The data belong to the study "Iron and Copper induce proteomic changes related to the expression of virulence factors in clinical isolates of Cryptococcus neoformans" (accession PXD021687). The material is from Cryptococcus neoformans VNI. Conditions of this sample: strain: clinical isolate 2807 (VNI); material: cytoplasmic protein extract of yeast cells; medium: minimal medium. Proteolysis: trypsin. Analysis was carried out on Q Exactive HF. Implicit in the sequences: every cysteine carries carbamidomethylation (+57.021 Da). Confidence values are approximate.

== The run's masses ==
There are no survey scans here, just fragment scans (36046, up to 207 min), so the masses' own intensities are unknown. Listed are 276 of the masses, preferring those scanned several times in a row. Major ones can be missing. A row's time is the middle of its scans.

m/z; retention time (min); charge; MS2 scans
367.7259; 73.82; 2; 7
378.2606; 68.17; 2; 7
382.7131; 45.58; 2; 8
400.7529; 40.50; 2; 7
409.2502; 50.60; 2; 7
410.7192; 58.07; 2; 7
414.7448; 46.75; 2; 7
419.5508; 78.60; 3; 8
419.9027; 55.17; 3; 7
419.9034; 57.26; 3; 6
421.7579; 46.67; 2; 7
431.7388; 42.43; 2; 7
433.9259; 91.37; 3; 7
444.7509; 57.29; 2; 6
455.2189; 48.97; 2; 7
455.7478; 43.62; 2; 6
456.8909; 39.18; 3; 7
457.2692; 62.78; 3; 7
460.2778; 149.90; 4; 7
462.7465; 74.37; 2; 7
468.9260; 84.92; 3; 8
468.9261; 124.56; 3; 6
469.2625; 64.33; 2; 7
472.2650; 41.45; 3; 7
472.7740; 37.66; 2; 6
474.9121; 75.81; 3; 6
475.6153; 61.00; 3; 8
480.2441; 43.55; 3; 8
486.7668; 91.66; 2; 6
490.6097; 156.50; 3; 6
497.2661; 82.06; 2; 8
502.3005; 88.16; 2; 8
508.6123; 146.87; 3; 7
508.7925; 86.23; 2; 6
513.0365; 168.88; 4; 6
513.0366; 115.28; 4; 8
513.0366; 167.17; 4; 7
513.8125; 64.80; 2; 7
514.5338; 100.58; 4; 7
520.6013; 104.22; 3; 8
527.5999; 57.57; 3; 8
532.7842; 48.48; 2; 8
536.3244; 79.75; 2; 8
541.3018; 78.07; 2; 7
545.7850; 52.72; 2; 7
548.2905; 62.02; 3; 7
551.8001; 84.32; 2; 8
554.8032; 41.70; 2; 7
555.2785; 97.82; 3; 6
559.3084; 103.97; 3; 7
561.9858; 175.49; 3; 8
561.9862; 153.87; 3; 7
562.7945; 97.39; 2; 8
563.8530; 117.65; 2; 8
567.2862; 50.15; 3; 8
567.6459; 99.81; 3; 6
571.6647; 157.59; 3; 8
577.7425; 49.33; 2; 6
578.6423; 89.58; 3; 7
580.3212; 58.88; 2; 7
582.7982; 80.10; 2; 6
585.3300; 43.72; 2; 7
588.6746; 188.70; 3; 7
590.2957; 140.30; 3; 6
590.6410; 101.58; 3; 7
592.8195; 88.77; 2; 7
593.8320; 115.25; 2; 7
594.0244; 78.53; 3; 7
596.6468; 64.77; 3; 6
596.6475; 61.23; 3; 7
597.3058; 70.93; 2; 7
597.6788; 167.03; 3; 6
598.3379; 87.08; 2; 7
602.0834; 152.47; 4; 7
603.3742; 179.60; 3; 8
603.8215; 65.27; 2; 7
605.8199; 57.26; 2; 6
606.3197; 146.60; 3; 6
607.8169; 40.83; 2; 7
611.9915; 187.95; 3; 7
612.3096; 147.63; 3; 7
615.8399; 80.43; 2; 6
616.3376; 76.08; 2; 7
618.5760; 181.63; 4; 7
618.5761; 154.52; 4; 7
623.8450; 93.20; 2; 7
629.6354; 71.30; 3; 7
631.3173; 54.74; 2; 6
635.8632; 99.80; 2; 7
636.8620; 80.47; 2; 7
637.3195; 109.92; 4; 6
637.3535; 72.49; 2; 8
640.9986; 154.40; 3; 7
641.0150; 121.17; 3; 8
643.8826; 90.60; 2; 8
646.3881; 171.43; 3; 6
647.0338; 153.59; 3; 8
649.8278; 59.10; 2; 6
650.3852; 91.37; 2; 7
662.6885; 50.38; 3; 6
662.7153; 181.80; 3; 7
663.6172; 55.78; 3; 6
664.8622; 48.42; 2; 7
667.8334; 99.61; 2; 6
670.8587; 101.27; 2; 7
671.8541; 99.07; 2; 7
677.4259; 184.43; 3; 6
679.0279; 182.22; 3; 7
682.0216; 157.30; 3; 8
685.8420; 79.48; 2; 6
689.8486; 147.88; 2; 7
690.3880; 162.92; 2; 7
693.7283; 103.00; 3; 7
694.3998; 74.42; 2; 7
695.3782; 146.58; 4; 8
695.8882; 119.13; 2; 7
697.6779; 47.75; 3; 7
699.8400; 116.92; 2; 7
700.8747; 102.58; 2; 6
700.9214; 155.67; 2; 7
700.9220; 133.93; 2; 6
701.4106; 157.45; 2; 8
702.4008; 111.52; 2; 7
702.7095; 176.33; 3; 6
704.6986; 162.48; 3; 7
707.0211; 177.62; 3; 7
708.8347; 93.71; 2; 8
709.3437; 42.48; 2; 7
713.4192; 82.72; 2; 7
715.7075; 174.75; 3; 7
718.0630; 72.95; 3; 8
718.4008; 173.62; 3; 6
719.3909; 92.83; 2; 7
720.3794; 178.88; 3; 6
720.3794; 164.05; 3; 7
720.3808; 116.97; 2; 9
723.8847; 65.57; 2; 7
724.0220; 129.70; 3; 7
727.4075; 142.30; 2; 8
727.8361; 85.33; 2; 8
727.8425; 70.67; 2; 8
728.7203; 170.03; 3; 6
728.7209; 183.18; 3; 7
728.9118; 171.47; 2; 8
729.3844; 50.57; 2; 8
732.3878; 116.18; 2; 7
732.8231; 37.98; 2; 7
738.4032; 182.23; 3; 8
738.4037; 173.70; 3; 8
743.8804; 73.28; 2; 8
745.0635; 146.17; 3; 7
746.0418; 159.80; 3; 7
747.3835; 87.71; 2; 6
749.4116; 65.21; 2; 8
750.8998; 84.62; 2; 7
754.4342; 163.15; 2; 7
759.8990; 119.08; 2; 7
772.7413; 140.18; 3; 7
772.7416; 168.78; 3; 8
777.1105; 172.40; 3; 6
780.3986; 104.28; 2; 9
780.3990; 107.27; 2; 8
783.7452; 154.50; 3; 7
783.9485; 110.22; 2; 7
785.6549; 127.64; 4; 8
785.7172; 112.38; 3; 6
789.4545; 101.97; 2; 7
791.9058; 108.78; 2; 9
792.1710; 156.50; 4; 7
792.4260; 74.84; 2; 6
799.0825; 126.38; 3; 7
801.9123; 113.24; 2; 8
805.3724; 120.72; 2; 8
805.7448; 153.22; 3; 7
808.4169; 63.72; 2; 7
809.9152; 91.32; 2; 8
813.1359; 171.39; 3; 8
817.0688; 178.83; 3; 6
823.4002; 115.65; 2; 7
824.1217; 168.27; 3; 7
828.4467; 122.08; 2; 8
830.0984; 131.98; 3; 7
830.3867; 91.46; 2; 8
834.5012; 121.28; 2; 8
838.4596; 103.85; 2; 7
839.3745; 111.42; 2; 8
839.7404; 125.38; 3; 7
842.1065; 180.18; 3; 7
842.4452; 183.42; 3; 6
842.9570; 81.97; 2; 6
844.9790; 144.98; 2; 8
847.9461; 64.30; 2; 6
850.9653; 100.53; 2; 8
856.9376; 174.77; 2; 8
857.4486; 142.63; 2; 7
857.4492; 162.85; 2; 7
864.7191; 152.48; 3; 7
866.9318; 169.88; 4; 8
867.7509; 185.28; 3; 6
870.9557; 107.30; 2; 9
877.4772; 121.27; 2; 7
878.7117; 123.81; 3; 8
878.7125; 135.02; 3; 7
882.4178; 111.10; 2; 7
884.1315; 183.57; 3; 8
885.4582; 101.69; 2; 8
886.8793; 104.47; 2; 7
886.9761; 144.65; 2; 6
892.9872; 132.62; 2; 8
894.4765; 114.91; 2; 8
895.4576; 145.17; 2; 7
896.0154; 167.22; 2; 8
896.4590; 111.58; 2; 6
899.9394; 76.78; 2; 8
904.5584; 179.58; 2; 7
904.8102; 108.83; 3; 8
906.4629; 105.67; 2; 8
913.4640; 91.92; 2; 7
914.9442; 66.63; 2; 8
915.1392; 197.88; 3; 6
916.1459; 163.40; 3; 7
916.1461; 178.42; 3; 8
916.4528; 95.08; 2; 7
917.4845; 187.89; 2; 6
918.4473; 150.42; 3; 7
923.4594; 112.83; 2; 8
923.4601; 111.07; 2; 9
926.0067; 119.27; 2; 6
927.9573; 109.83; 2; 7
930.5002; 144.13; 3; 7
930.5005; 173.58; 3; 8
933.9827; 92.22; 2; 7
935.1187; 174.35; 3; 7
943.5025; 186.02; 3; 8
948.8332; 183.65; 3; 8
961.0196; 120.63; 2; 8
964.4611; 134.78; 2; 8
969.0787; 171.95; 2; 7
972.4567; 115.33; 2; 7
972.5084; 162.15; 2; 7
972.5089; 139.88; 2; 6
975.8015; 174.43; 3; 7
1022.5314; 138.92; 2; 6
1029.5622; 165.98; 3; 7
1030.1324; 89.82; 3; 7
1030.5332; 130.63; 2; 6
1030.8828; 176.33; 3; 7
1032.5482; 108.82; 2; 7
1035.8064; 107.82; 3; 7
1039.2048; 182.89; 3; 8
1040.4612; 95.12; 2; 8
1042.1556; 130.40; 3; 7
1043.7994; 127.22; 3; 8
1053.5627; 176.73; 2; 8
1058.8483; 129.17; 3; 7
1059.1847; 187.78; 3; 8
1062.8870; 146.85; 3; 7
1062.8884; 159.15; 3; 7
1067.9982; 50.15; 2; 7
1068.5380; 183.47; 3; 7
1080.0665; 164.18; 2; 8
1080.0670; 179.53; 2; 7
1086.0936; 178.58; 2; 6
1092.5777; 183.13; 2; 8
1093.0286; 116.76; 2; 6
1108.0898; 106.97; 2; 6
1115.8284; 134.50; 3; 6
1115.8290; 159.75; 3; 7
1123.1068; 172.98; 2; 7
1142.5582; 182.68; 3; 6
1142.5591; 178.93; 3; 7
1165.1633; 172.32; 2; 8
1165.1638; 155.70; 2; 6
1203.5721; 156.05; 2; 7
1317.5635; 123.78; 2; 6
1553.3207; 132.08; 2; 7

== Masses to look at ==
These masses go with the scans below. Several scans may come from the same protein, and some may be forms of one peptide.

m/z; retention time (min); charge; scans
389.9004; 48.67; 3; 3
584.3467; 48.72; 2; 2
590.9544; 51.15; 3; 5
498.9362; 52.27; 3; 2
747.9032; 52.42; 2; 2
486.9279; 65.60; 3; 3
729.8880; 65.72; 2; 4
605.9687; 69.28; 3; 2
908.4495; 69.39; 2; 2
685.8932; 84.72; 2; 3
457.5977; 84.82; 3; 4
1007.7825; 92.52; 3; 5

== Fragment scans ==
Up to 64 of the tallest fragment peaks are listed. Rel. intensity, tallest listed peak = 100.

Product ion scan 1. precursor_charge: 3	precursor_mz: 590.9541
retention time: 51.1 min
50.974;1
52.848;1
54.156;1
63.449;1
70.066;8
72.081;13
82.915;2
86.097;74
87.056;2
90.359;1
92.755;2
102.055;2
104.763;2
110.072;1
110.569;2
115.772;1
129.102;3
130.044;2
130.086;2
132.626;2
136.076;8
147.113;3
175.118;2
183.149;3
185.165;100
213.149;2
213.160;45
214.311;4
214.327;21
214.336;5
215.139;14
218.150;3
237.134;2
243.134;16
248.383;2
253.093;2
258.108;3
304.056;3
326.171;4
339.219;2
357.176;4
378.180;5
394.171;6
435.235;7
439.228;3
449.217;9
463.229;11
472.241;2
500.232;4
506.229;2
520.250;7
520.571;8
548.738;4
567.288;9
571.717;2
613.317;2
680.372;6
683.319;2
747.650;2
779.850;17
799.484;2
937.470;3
Fragment matches: {"imm P": 70.066, "imm V": 72.081, "imm L/I": 86.097, "imm N": 87.056, "imm H": 110.072, "y1-H2O": 129.102, "y1-NH3": 130.086, "imm Y": 136.076, "y1": 147.113, "a2": 185.165, "b2": 213.160, "y2": 218.150, "int DH": 253.093, "int PLD": 326.171, "y3": 378.180, "y4": 449.217, "int PLDH": 463.229, "y5": 520.250, "y10++": 548.738, "y6": 683.319, "y14++": 779.850}
ID: IVPLDHPDSNYAACAK
Confidence: 99%
Other possibilities: none close

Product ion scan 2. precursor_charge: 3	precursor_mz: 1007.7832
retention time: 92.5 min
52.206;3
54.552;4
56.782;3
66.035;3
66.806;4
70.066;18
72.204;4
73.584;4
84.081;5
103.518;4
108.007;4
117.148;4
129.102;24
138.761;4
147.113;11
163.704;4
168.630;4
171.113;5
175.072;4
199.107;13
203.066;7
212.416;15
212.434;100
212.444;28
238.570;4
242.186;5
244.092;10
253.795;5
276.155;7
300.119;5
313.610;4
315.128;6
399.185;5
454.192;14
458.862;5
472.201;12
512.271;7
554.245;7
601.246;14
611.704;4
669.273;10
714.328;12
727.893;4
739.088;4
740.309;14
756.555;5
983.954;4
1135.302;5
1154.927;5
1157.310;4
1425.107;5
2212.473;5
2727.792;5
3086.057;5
Fragment matches: {"imm P": 70.066, "imm K-NH3": 84.081, "y1-H2O": 129.102, "y1": 147.113, "a2": 175.072, "b2": 203.066, "y2": 276.155, "b3": 300.119, "int AEN": 315.128, "int PTAE": 399.185, "b5-H2O": 454.192, "b5": 472.201, "int PTAEI": 512.271, "y4": 554.245, "b6": 601.246, "y5": 669.273, "b7": 714.328, "y6": 740.309}
ID: SDPTAEIKPGEEDAAENEAVDIADDYEK
Confidence: 90%
Other possibilities: none close

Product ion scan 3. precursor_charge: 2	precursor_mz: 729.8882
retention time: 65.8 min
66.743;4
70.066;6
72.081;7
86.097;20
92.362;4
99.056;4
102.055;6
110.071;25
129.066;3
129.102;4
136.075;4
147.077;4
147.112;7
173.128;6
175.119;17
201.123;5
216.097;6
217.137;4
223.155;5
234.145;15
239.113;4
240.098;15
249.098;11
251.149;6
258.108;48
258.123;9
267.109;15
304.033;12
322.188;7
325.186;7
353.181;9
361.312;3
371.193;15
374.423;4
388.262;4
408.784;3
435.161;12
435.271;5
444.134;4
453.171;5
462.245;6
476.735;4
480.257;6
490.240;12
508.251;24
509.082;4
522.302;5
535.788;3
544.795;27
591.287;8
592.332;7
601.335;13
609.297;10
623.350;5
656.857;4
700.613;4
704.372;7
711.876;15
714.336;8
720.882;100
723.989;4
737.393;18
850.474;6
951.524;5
Fragment matches: {"imm L/I": 86.097, "a1": 102.055, "imm H": 110.071, "int SL-CO": 173.128, "y1": 175.119, "int SL": 201.123, "int NT": 216.097, "int IH-CO": 223.155, "int HT": 239.113, "b2-H2O": 240.098, "int IH": 251.149, "b2": 258.108, "y2": 322.188, "b3-H2O": 353.181, "b3": 371.193, "y3": 435.271, "a4": 480.257, "b4-H2O": 490.240, "b4": 508.251, "y4": 522.302, "y9-H2O++": 535.788, "y9++": 544.795, "b5-H2O": 591.287, "y10-H2O++": 592.332, "y10++": 601.335, "b5": 609.297, "y5": 623.350, "y11-NH3++": 656.857, "b6-H2O": 704.372, "precursor-H2O++": 720.882, "y6": 737.393, "y7": 850.474, "y8": 951.524}
ID: EQIHTINTSLFR
Confidence: 99%
Other possibilities: none close

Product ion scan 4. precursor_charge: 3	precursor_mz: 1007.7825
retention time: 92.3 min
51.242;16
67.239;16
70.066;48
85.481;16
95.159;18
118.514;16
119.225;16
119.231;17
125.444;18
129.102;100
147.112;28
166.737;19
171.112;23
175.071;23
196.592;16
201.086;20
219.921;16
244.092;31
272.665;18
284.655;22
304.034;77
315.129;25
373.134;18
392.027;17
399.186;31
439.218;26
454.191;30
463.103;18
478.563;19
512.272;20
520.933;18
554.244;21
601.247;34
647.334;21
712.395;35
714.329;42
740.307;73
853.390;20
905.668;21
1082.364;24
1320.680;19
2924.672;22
The same precursor as scan 2 and at about the same time. The peaks in common include that scan's b6, b7, y1, y4 and y6.
Fragment matches: {"imm P": 70.066, "y1-H2O": 129.102, "y1": 147.112, "a2": 175.071, "int AEN": 315.129, "int ENE": 373.134, "int PTAE": 399.186, "y3": 439.218, "b5-H2O": 454.191, "int PTAEI": 512.272, "y4": 554.244, "b6": 601.247, "b7": 714.329, "y6": 740.307, "y7": 853.390}
ID: SDPTAEIKPGEEDAAENEAVDIADDYEK
Confidence: 90%
Other possibilities: none close

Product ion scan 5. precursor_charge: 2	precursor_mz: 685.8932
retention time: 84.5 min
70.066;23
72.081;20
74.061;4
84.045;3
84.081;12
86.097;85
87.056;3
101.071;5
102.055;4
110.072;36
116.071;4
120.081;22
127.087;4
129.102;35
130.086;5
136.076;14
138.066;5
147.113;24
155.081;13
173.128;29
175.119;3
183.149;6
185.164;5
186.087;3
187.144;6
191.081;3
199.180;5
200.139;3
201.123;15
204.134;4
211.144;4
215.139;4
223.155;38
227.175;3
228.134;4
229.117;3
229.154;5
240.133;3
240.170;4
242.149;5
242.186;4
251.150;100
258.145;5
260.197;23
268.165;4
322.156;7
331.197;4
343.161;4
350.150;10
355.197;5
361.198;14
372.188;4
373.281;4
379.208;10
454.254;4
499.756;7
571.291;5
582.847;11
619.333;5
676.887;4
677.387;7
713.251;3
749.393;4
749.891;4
Fragment matches: {"imm Q-NH3": 84.045, "imm K-NH3": 84.081, "imm L/I": 86.097, "imm N": 87.056, "imm Q": 101.071, "imm H": 110.072, "imm F": 120.081, "y1-H2O": 129.102, "y1-NH3": 130.086, "y1": 147.113, "int SL-CO": 173.128, "int AN": 186.087, "int IL-CO": 199.180, "int SL": 201.123, "a2": 223.155, "int IL": 227.175, "int LQ": 242.149, "y2-H2O": 242.186, "b2": 251.150, "y2": 260.197, "b3-H2O": 361.198, "y3": 373.281, "b3": 379.208, "b9++": 499.756, "precursor-H2O++": 676.887}
ID: HLQSSLANFILK
Confidence: 90%
Other possibilities: none close

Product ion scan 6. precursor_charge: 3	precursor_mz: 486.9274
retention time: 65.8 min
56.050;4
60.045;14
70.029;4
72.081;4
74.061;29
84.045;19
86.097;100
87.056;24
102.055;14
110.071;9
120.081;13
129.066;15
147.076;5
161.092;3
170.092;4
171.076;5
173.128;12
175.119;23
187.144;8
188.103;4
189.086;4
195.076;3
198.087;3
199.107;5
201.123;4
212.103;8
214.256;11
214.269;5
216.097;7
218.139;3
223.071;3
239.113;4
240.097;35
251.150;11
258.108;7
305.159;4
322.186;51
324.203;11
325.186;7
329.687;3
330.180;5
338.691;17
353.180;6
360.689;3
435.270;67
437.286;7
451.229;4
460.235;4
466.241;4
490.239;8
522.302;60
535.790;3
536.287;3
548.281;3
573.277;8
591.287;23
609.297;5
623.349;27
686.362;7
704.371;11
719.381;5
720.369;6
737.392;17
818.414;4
The same neutral mass as scan 3, at another charge and at about the same time. Recurring here: scan 3's b2, b5, y1, y2, y3, y4, y5 and y6.
Fragment matches: {"imm S": 60.045, "imm T": 74.061, "imm E-H2O": 84.045, "imm L/I": 86.097, "imm N": 87.056, "a1": 102.055, "imm H": 110.071, "imm F": 120.081, "int TS-CO": 161.092, "int TS-H2O": 171.076, "int SL-CO": 173.128, "y1": 175.119, "int NT-CO": 188.103, "int TS": 189.086, "int NT-H2O": 198.087, "int SL": 201.123, "int NT": 216.097, "y3++": 218.139, "int HT": 239.113, "b2-H2O": 240.097, "int IH": 251.150, "b2": 258.108, "y2": 322.186, "b3-H2O": 353.180, "y6-NH3++": 360.689, "y3": 435.270, "b8-H2O++": 460.235, "int HTIN": 466.241, "b4-H2O": 490.239, "y4": 522.302, "y9-H2O++": 535.790, "y9-NH3++": 536.287, "b5-H2O": 591.287, "b5": 609.297, "y5": 623.349, "b6-H2O": 704.371, "y6-H2O": 719.381, "y6-NH3": 720.369, "y6": 737.392, "b7-H2O": 818.414}
ID: EQIHTINTSLFR
Confidence: 99%
Other possibilities: none close

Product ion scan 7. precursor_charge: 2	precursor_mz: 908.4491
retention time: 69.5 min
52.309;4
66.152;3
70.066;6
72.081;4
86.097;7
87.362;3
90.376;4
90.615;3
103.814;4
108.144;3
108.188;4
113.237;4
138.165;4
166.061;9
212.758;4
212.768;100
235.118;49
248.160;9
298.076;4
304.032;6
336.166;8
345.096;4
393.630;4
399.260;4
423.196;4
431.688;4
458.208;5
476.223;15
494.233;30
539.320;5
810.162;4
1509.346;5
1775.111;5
Fragment matches: {"imm P": 70.066, "imm V": 72.081, "imm L/I": 86.097, "b2": 235.118, "y2": 248.160, "b3": 336.166, "b4": 423.196, "b5-H2O": 476.223, "b5": 494.233}
ID: PHTSAPPVLYQFDDTK
Confidence: 90%
Other possibilities: none close

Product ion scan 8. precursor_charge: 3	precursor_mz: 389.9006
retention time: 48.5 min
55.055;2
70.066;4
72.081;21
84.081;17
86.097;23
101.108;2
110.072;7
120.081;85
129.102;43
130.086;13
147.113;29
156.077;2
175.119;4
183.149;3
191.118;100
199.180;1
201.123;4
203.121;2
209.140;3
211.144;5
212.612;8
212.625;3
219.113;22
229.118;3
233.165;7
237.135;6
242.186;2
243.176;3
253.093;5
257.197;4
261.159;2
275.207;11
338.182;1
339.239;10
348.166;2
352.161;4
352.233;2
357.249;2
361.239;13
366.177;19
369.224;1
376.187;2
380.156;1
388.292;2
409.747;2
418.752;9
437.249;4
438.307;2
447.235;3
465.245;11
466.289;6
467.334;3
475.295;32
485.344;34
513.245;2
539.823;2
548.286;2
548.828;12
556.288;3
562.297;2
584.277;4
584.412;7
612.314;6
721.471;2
Fragment matches: {"imm P": 70.066, "imm V": 72.081, "imm K-NH3": 84.081, "imm L/I": 86.097, "imm K": 101.108, "imm H": 110.072, "imm F": 120.081, "y1-H2O": 129.102, "y1-NH3": 130.086, "y1": 147.113, "int PI-CO": 183.149, "a2": 191.118, "int LD-CO": 201.123, "int HV-CO": 209.140, "int PI": 211.144, "b2": 219.113, "int LD": 229.118, "int FL-CO": 233.165, "int HV": 237.135, "int IK": 242.186, "y4++": 243.176, "int DH": 253.093, "y2-H2O": 257.197, "int FL": 261.159, "y2": 275.207, "int PIK": 339.239, "int DHV": 352.161, "y6++": 361.239, "int LDH": 366.177, "int FLD": 376.187, "y3": 388.292, "y7-H2O++": 409.747, "y7++": 418.752, "int VPIK": 438.307, "int LDHV": 465.245, "y8-H2O++": 466.289, "y4-H2O": 467.334, "y8++": 475.295, "y4": 485.344, "int FLDH": 513.245, "y9-H2O++": 539.823, "y9++": 548.828, "a5": 556.288, "b5": 584.277, "y5": 584.412, "y6": 721.471}
ID: AFLDHVPIKK
Confidence: 99%
Other possibilities: none close

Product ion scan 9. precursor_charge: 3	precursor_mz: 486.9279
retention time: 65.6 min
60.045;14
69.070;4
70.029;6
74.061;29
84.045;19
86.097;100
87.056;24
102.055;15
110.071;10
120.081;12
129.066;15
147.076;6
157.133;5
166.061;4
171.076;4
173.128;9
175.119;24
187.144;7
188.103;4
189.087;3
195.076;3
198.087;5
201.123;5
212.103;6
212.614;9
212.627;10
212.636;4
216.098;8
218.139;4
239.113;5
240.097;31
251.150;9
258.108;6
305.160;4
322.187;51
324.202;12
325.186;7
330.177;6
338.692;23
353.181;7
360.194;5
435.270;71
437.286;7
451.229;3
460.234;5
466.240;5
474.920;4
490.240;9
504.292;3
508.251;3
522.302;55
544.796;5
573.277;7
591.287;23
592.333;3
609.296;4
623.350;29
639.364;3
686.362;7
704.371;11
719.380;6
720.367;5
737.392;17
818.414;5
Same neutral mass as scan 3, at another charge and at about the same time. Shared peaks include scan 3's b5, y1, y2, y3, y4, y5, y6 and y9++.
Fragment matches: {"imm S": 60.045, "imm T": 74.061, "imm E-H2O": 84.045, "imm L/I": 86.097, "imm N": 87.056, "a1": 102.055, "imm H": 110.071, "imm F": 120.081, "int TS-H2O": 171.076, "int SL-CO": 173.128, "y1": 175.119, "int NT-CO": 188.103, "int TS": 189.087, "int NT-H2O": 198.087, "int SL": 201.123, "int NT": 216.098, "y3++": 218.139, "int HT": 239.113, "b2-H2O": 240.097, "int IH": 251.150, "b2": 258.108, "y2-NH3": 305.160, "y2": 322.187, "b3-H2O": 353.181, "y6-H2O++": 360.194, "y3": 435.270, "b8-H2O++": 460.234, "int HTIN": 466.240, "b4-H2O": 490.240, "y4-H2O": 504.292, "b4": 508.251, "y4": 522.302, "y9++": 544.796, "b5-H2O": 591.287, "y10-H2O++": 592.333, "b5": 609.296, "y5": 623.350, "b6-H2O": 704.371, "y6-H2O": 719.380, "y6-NH3": 720.367, "y6": 737.392, "b7-H2O": 818.414}
ID: EQIHTINTSLFR
Confidence: 99%
Other possibilities: none close

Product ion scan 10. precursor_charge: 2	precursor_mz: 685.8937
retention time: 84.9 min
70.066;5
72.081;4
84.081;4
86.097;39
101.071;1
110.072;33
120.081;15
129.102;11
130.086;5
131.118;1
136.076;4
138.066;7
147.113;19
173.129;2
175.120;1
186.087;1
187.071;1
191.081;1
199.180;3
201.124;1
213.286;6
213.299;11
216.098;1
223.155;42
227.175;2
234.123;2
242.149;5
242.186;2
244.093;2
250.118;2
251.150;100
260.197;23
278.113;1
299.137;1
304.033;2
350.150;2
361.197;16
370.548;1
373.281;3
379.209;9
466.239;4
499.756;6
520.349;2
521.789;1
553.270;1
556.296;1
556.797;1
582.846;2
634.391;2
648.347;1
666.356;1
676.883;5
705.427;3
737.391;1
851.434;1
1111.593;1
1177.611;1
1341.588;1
Same precursor as scan 5 and at about the same time. Recurring here: that scan's b2, b3, b9++, y1, y2 and y3.
Fragment matches: {"imm K-NH3": 84.081, "imm L/I": 86.097, "imm Q": 101.071, "imm H": 110.072, "imm F": 120.081, "y1-H2O": 129.102, "y1-NH3": 130.086, "y1": 147.113, "int SL-CO": 173.129, "int AN": 186.087, "int IL-CO": 199.180, "int SL": 201.124, "int QS": 216.098, "a2": 223.155, "int IL": 227.175, "int LQ": 242.149, "y2-H2O": 242.186, "b2": 251.150, "y2": 260.197, "b3-H2O": 361.197, "y3": 373.281, "b3": 379.209, "b4": 466.239, "b9++": 499.756, "y4": 520.349, "b5": 553.270, "b10++": 556.296, "b10++ isotope": 556.797, "y5": 634.391, "b6-H2O": 648.347, "b6": 666.356, "precursor-H2O++": 676.883, "y6": 705.427, "b7": 737.391, "b8": 851.434, "b10": 1111.593}
ID: HLQSSLANFILK
Confidence: 99%
Other possibilities: none close

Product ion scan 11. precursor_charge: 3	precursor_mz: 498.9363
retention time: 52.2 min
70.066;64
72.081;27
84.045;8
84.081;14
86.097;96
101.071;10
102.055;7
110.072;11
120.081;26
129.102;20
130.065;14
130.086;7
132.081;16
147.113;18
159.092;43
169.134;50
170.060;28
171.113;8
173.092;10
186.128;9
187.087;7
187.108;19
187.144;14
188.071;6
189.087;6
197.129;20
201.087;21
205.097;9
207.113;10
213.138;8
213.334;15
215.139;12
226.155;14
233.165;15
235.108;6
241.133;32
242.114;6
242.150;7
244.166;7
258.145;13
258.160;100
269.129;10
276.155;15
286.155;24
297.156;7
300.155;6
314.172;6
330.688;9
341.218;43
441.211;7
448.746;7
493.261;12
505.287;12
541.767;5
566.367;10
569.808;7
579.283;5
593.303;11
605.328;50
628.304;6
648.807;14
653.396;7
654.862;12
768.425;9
Fragment matches: {"imm P": 70.066, "imm V": 72.081, "imm E-H2O": 84.045, "imm K-NH3": 84.081, "imm L/I": 86.097, "imm Q": 101.071, "imm E": 102.055, "y1-H2O": 129.102, "y1-NH3": 130.086, "y1": 147.113, "imm W": 159.092, "y3++": 171.113, "int AE-CO": 173.092, "int AE": 201.087, "y2-H2O": 226.155, "int IQ": 242.150, "y2": 244.166, "a2": 258.160, "b2": 286.155, "int VAE": 300.155, "int AEI": 314.172, "y3": 341.218, "y8++": 448.746, "precursor-NH3+++": 493.261, "y9++": 505.287, "y5": 566.367, "y10++": 569.808, "y11++": 605.328, "y6": 653.396, "y12++": 654.862, "y7": 768.425}
ID: WVAEIQDSPKPPK
Confidence: 99%
Other possibilities: none close

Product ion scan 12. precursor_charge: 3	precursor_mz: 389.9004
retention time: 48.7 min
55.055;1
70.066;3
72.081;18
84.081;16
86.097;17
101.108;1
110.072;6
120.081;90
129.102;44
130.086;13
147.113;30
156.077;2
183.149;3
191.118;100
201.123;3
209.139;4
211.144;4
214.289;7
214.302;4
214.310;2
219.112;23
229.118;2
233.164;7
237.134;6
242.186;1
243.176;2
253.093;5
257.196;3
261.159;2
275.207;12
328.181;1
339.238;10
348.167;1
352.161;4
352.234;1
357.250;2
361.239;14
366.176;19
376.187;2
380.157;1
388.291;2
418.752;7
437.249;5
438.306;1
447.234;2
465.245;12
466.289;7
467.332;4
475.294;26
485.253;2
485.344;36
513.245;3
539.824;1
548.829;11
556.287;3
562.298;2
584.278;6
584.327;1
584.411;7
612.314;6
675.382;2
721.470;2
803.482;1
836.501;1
The same precursor as scan 8 and at about the same time. Recurring here: that scan's y4, y4++, y5, y6, y6++, y7++, y8++ and y9++.
Fragment matches: {"imm P": 70.066, "imm V": 72.081, "imm K-NH3": 84.081, "imm L/I": 86.097, "imm K": 101.108, "imm H": 110.072, "imm F": 120.081, "y1-H2O": 129.102, "y1-NH3": 130.086, "y1": 147.113, "int PI-CO": 183.149, "a2": 191.118, "int LD-CO": 201.123, "int HV-CO": 209.139, "int PI": 211.144, "b2": 219.112, "int LD": 229.118, "int FL-CO": 233.164, "int HV": 237.134, "int IK": 242.186, "y4++": 243.176, "int DH": 253.093, "y2-H2O": 257.196, "int FL": 261.159, "y2": 275.207, "int PIK": 339.238, "int DHV": 352.161, "y6++": 361.239, "int LDH": 366.176, "int FLD": 376.187, "y3": 388.291, "y7++": 418.752, "int VPIK": 438.306, "int LDHV": 465.245, "y8-H2O++": 466.289, "y4-H2O": 467.332, "y8++": 475.294, "y4": 485.344, "int FLDH": 513.245, "y9-H2O++": 539.824, "y9++": 548.829, "a5": 556.287, "b5": 584.278, "y5": 584.411, "y6": 721.470, "y7": 836.501}
ID: AFLDHVPIKK
Confidence: 99%
Other possibilities: none close

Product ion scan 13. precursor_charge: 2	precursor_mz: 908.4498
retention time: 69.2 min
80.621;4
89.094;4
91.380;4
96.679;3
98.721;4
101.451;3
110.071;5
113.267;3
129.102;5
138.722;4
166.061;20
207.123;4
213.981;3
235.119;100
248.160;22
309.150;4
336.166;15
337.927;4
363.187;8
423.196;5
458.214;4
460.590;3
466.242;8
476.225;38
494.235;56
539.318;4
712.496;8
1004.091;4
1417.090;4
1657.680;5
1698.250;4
The same precursor as scan 7 and at about the same time. Shared peaks include scan 7's b2, b3, b4, b5 and y2.
Fragment matches: {"imm H": 110.071, "y1-H2O": 129.102, "a2": 207.123, "b2": 235.119, "y2": 248.160, "b3": 336.166, "y3": 363.187, "b4": 423.196, "a5": 466.242, "b5-H2O": 476.225, "b5": 494.235}
ID: PHTSAPPVLYQFDDTK
Confidence: 90%
Other possibilities: none close

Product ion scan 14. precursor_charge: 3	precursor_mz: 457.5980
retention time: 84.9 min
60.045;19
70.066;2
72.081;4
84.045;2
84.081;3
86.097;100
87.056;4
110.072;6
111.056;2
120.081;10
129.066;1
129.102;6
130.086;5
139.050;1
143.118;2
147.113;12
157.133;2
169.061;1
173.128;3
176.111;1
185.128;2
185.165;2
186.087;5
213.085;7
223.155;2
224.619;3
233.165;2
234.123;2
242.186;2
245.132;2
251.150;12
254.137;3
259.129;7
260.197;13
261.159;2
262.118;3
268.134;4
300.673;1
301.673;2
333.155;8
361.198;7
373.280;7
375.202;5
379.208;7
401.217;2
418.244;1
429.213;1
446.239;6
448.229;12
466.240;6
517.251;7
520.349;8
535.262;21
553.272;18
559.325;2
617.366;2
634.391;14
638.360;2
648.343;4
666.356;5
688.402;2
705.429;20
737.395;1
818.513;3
Same neutral mass as scan 5, at another charge and at about the same time. Shared peaks include that scan's b2, b3, y1, y2 and y3.
Fragment matches: {"imm S": 60.045, "imm Q-NH3": 84.045, "imm K-NH3": 84.081, "imm L/I": 86.097, "imm N": 87.056, "imm H": 110.072, "imm F": 120.081, "y1-H2O": 129.102, "y1-NH3": 130.086, "y1": 147.113, "int LA-CO": 157.133, "int LA": 185.128, "int AN": 186.087, "a2": 223.155, "b4-H2O++": 224.619, "int FI-CO": 233.165, "int NF-CO": 234.123, "y2-H2O": 242.186, "b2": 251.150, "y2": 260.197, "int FI": 261.159, "int NF": 262.118, "b5-H2O++": 268.134, "int ANF": 333.155, "b3-H2O": 361.198, "y3": 373.280, "int NFI": 375.202, "b3": 379.208, "int LANF": 446.239, "b4-H2O": 448.229, "b4": 466.240, "y4": 520.349, "b5-H2O": 535.262, "b5": 553.272, "y11++": 617.366, "y5": 634.391, "a6": 638.360, "b6-H2O": 648.343, "b6": 666.356, "y6-NH3": 688.402, "y6": 705.429, "b7": 737.395, "y7": 818.513}
ID: HLQSSLANFILK
Confidence: 99%
Other possibilities: none close

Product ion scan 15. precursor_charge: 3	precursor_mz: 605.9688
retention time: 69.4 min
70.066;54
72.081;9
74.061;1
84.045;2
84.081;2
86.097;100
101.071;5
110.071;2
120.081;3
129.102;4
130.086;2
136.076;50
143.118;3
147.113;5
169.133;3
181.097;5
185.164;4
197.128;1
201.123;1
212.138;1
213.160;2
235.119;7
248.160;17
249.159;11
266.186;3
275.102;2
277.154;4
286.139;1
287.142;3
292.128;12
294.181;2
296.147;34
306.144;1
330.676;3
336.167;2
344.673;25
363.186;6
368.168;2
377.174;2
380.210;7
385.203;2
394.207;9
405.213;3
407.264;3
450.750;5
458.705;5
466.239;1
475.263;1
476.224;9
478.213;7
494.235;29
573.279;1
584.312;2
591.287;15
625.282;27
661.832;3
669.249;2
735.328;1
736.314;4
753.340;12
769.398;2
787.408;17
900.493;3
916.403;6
The same neutral mass as scan 13, at another charge and at about the same time. Shared peaks include scan 13's b2, b3, b5, y2 and y3.
Fragment matches: {"imm P": 70.066, "imm V": 72.081, "y1++": 74.061, "imm Q-NH3": 84.045, "imm K-NH3": 84.081, "imm L/I": 86.097, "imm Q": 101.071, "imm H": 110.071, "imm F": 120.081, "y1-H2O": 129.102, "y1-NH3": 130.086, "imm Y": 136.076, "y1": 147.113, "int PV-CO": 169.133, "int VL-CO": 185.164, "int PV": 197.128, "int VL": 213.160, "b2": 235.119, "y2": 248.160, "int LY-CO": 249.159, "int LY": 277.154, "b6-H2O++": 287.142, "int YQ": 292.128, "int PPV": 294.181, "b6++": 296.147, "b3": 336.167, "b7++": 344.673, "y3": 363.186, "y6-H2O++": 368.168, "y6++": 377.174, "b8-H2O++": 385.203, "b8++": 394.207, "int LYQ": 405.213, "int PPVL": 407.264, "b9++": 450.750, "y7++": 458.705, "a5": 466.239, "b5-H2O": 476.224, "y4": 478.213, "b5": 494.235, "b6-H2O": 573.279, "b6": 591.287, "y5": 625.282, "y11++": 661.832, "y6-H2O": 735.328, "y6-NH3": 736.314, "y6": 753.340, "b8-H2O": 769.398, "b8": 787.408, "b9": 900.493, "y7": 916.403}
ID: PHTSAPPVLYQFDDTK
Confidence: 99%
Other possibilities: none close

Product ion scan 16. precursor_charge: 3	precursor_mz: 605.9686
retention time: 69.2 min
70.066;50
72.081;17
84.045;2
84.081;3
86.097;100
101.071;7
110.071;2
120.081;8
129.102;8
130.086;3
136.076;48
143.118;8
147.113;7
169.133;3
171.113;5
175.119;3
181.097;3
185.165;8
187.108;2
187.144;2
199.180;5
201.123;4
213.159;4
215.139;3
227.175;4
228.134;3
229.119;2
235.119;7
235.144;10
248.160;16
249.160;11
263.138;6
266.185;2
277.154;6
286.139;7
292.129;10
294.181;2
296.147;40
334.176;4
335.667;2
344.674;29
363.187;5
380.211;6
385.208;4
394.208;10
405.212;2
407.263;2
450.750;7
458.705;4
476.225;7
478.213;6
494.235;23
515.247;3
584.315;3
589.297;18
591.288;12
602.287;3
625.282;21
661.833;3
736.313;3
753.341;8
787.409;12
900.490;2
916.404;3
Same neutral mass as scan 7, in a different charge state and at about the same time. The peaks in common include scan 7's b2, b5 and y2.
Fragment matches: {"imm P": 70.066, "imm V": 72.081, "imm Q-NH3": 84.045, "imm K-NH3": 84.081, "imm L/I": 86.097, "imm Q": 101.071, "imm H": 110.071, "imm F": 120.081, "y1-H2O": 129.102, "y1-NH3": 130.086, "imm Y": 136.076, "y1": 147.113, "int VL-CO": 185.165, "int VL": 213.159, "b2": 235.119, "y2": 248.160, "int LY-CO": 249.160, "int LY": 277.154, "int YQ": 292.129, "int PPV": 294.181, "b6++": 296.147, "b7-H2O++": 335.667, "b7++": 344.674, "y3": 363.187, "b8++": 394.208, "int LYQ": 405.212, "int PPVL": 407.263, "b9++": 450.750, "y7++": 458.705, "b5-H2O": 476.225, "y4": 478.213, "b5": 494.235, "y8++": 515.247, "b6": 591.288, "y5": 625.282, "y11++": 661.833, "y6-NH3": 736.313, "y6": 753.341, "b8": 787.409, "b9": 900.490, "y7": 916.404}
ID: PHTSAPPVLYQFDDTK
Confidence: 99%
Other possibilities: none close

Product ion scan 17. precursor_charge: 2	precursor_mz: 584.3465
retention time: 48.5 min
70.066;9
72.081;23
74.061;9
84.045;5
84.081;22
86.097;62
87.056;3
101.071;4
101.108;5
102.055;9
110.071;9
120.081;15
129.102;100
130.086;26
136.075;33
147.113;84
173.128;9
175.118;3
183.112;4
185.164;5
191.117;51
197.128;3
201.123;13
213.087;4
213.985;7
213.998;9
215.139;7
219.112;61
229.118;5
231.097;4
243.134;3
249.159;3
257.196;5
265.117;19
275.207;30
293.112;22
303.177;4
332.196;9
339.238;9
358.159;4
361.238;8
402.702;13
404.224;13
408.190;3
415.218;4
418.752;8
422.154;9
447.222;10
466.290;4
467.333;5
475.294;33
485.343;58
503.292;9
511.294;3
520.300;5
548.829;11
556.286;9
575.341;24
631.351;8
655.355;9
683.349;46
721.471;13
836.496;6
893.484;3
The same neutral mass as scan 12, at another charge and at about the same time. The peaks in common include scan 12's y2, y4, y6, y6++, y7, y7++, y8++ and y9++.
Fragment matches: {"imm P": 70.066, "imm V": 72.081, "imm K-NH3": 84.081, "imm L/I": 86.097, "imm K": 101.108, "imm H": 110.071, "imm F": 120.081, "y1-H2O": 129.102, "y1-NH3": 130.086, "y1": 147.113, "a2": 191.117, "int VP": 197.128, "int LD-CO": 201.123, "b2": 219.112, "int LD": 229.118, "y2-H2O": 257.196, "y2": 275.207, "b3": 332.196, "int PIK": 339.238, "y6++": 361.238, "y7++": 418.752, "b4": 447.222, "y8-H2O++": 466.290, "y4-H2O": 467.333, "y8++": 475.294, "y4": 485.343, "b9++": 511.294, "y9++": 548.829, "precursor-H2O++": 575.341, "a6": 655.355, "b6": 683.349, "y6": 721.471, "y7": 836.496, "b8": 893.484}
ID: AFLDHVPIKK
Confidence: 99%
Other possibilities: none close

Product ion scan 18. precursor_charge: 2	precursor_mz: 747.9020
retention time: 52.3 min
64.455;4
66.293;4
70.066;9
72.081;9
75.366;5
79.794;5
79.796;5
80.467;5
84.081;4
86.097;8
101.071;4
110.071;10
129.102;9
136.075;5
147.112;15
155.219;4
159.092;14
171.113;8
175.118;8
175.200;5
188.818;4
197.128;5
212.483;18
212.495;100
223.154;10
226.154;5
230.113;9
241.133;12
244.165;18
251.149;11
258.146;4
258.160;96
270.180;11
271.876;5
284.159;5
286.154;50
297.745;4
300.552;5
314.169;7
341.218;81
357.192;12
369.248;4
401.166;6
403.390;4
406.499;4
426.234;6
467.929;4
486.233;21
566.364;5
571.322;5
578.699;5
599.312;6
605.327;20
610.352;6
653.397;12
Same neutral mass as scan 11, in a different charge state and at about the same time. Shared peaks include scan 11's b2, y1, y2, y3, y5, y6 and y11++.
Fragment matches: {"imm P": 70.066, "imm V": 72.081, "imm K-NH3": 84.081, "imm L/I": 86.097, "imm Q": 101.071, "y1-H2O": 129.102, "y1": 147.112, "imm W": 159.092, "int VA": 171.113, "y2-H2O": 226.154, "y2": 244.165, "a2": 258.160, "b2": 286.154, "int AEI": 314.169, "y3": 341.218, "b3": 357.192, "b4": 486.233, "y5": 566.364, "a5": 571.322, "b5": 599.312, "y11++": 605.327, "y6": 653.397}
ID: WVAEIQDSPKPPK
Confidence: 99%
Other possibilities: none close

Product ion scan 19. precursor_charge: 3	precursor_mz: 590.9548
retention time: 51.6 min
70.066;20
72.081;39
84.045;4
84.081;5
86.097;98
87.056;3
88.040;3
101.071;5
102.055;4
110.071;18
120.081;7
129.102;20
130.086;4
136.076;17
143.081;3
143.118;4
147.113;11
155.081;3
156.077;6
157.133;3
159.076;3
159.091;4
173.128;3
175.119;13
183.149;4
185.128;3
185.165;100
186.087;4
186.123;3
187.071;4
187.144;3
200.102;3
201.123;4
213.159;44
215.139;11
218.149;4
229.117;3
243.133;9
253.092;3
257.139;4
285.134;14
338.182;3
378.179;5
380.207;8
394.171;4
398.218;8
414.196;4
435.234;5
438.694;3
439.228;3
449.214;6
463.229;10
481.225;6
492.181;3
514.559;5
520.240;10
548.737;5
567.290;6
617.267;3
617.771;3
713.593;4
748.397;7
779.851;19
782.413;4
Same precursor as scan 1 and at about the same time. Shared peaks include that scan's b2, y1, y2, y3, y4, y10++ and y14++.
Fragment matches: {"imm P": 70.066, "imm V": 72.081, "imm K-NH3": 84.081, "imm L/I": 86.097, "imm N": 87.056, "imm D": 88.040, "imm H": 110.071, "y1-H2O": 129.102, "y1-NH3": 130.086, "imm Y": 136.076, "int AA": 143.081, "y1": 147.113, "a2": 185.165, "y2-NH3": 201.123, "b2": 213.159, "y2": 218.149, "int LD": 229.117, "int DH": 253.092, "y3": 378.179, "y4": 449.214, "int PLDH": 463.229, "y10++": 548.737, "y11++": 617.267, "y11++ isotope": 617.771, "y14++": 779.851}
ID: IVPLDHPDSNYAACAK
Confidence: 90%
Other possibilities: none close

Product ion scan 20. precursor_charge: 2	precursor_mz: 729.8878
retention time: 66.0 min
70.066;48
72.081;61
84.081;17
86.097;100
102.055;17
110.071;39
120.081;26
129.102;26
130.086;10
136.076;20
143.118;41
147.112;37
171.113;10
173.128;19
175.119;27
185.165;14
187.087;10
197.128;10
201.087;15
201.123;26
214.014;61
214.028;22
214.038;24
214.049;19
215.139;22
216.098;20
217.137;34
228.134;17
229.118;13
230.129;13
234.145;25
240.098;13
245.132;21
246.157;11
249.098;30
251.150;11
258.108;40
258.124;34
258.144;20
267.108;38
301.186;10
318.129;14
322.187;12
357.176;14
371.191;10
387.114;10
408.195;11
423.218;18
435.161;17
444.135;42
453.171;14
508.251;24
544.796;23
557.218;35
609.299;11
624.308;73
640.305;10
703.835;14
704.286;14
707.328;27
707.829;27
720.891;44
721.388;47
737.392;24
The same neutral mass as scan 6, in a different charge state and at about the same time. Recurring here: that scan's b2, b5, y1, y2 and y6.
Fragment matches: {"imm L/I": 86.097, "a1": 102.055, "imm H": 110.071, "imm F": 120.081, "y1": 175.119, "b2-H2O": 240.098, "b2": 258.108, "y2": 322.187, "b3": 371.191, "b4": 508.251, "y9++": 544.796, "b5": 609.299, "y6": 737.392}
ID: EQIHTINTSLFR
Confidence: 99%
Other possibilities: none close

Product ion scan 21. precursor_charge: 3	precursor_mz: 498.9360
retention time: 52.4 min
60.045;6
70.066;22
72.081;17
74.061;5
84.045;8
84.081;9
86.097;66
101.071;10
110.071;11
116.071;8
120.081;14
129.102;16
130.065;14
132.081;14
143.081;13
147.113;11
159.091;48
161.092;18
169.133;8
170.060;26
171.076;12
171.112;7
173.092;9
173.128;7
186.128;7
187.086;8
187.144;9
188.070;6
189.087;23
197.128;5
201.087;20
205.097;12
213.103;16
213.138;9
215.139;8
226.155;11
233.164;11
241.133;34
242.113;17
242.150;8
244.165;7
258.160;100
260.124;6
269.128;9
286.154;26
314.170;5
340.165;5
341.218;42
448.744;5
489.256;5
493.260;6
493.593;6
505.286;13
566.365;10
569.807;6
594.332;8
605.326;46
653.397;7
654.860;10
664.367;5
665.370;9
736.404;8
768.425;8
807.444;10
The same precursor as scan 11 and at about the same time. The peaks in common include that scan's y5, y6, y7, y8++, y9++, y10++, y11++ and y12++.
Fragment matches: {"imm S": 60.045, "imm P": 70.066, "imm V": 72.081, "y1++": 74.061, "imm E-H2O": 84.045, "imm K-NH3": 84.081, "imm L/I": 86.097, "imm Q": 101.071, "y1-H2O": 129.102, "y1": 147.113, "imm W": 159.091, "y3++": 171.112, "int AE-CO": 173.092, "int AE": 201.087, "y2-H2O": 226.155, "int IQ": 242.150, "y2": 244.165, "a2": 258.160, "b2": 286.154, "int AEI": 314.170, "y3": 341.218, "y8++": 448.744, "precursor-NH3+++": 493.260, "precursor-NH3+++ isotope": 493.593, "y9++": 505.286, "y5": 566.365, "y10++": 569.807, "y11++": 605.326, "y6": 653.397, "y12++": 654.860, "y7": 768.425}
ID: WVAEIQDSPKPPK
Confidence: 99%
Other possibilities: none close

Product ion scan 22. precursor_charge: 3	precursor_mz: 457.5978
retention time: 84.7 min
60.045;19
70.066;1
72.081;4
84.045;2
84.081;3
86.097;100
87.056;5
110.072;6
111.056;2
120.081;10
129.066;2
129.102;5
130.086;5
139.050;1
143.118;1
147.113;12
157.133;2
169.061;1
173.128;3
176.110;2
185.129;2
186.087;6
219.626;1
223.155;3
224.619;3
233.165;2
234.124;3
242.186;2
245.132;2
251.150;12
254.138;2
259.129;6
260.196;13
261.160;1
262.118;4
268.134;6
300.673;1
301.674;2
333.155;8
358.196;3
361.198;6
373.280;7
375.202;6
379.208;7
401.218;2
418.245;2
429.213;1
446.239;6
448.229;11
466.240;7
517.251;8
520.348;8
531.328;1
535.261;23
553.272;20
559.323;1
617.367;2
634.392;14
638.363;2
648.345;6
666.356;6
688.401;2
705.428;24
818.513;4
Same neutral mass as scan 5, in a different charge state and at about the same time. The peaks in common include that scan's b2, b3, y1, y2 and y3.
Fragment matches: {"imm S": 60.045, "imm Q-NH3": 84.045, "imm K-NH3": 84.081, "imm L/I": 86.097, "imm N": 87.056, "imm H": 110.072, "imm F": 120.081, "y1-H2O": 129.102, "y1-NH3": 130.086, "y1": 147.113, "int LA-CO": 157.133, "int LA": 185.129, "int AN": 186.087, "a2": 223.155, "b4-H2O++": 224.619, "int FI-CO": 233.165, "int NF-CO": 234.124, "y2-H2O": 242.186, "b2": 251.150, "y2": 260.196, "int FI": 261.160, "int NF": 262.118, "b5-H2O++": 268.134, "int ANF": 333.155, "b3-H2O": 361.198, "y3": 373.280, "int NFI": 375.202, "b3": 379.208, "int LANF": 446.239, "b4-H2O": 448.229, "b4": 466.240, "y4": 520.348, "b5-H2O": 535.261, "b5": 553.272, "y11++": 617.367, "y5": 634.392, "a6": 638.363, "b6-H2O": 648.345, "b6": 666.356, "y6-NH3": 688.401, "y6": 705.428, "y7": 818.513}
ID: HLQSSLANFILK
Confidence: 99%
Other possibilities: none close

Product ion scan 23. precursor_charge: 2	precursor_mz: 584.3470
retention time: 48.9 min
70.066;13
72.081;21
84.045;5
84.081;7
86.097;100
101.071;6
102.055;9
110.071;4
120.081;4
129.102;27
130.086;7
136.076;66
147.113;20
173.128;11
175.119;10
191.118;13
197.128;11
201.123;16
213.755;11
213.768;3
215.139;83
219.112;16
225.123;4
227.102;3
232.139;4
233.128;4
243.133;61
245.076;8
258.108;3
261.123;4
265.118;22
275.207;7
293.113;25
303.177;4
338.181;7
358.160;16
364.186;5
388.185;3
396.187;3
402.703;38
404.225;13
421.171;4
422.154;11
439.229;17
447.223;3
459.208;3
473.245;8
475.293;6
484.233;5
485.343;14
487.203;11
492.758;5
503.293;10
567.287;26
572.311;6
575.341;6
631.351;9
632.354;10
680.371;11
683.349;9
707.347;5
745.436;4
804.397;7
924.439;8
Same neutral mass as scan 12, in a different charge state and at about the same time. Recurring here: scan 12's b2, y1, y2, y4 and y8++.
Fragment matches: {"imm P": 70.066, "imm V": 72.081, "imm K-NH3": 84.081, "imm L/I": 86.097, "imm H": 110.071, "imm F": 120.081, "y1-H2O": 129.102, "y1-NH3": 130.086, "y1": 147.113, "a2": 191.118, "b2": 219.112, "y2": 275.207, "b4": 447.223, "y8++": 475.293, "y4": 485.343, "precursor-H2O++": 575.341, "b6": 683.349}
ID: AFLDHVPIKK
Confidence: 99%
Other possibilities: none close

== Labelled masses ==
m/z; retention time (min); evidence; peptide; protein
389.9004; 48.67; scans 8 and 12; AFLDHVPIKK; 6-phosphogluconolactonase (J9VQJ2)
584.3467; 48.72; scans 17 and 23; AFLDHVPIKK; 6-phosphogluconolactonase (J9VQJ2)
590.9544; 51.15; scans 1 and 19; IVPLDHPDSNYAACAK; 6-phosphogluconolactonase (J9VQJ2)
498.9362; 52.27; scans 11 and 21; WVAEIQDSPKPPK; 6-phosphogluconolactonase (J9VQJ2)
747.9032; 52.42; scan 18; WVAEIQDSPKPPK; 6-phosphogluconolactonase (J9VQJ2)
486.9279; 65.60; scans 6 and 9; EQIHTINTSLFR; 6-phosphogluconolactonase (J9VQJ2)
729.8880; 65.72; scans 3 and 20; EQIHTINTSLFR; 6-phosphogluconolactonase (J9VQJ2)
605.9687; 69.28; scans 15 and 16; PHTSAPPVLYQFDDTK; 6-phosphogluconolactonase (J9VQJ2)
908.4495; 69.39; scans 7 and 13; PHTSAPPVLYQFDDTK; 6-phosphogluconolactonase (J9VQJ2)
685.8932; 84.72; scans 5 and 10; HLQSSLANFILK; 6-phosphogluconolactonase (J9VQJ2)
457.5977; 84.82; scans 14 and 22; HLQSSLANFILK; 6-phosphogluconolactonase (J9VQJ2)
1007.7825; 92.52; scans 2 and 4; SDPTAEIKPGEEDAAENEAVDIADDYEK; 6-phosphogluconolactonase (J9VQJ2)

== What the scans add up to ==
- Scans 1, 2, 3, 4, 5, 6, 7, 8, 9, 10, 11, 12, 13, 14, 15, 16, 17, 18, 19, 20, 21, 22 and 23: 7 peptides of 6-phosphogluconolactonase (CNAG_02133, J9VQJ2). These scans cover residues 2-29, 77-114, 119-146 and 192-204 of its 309 residues.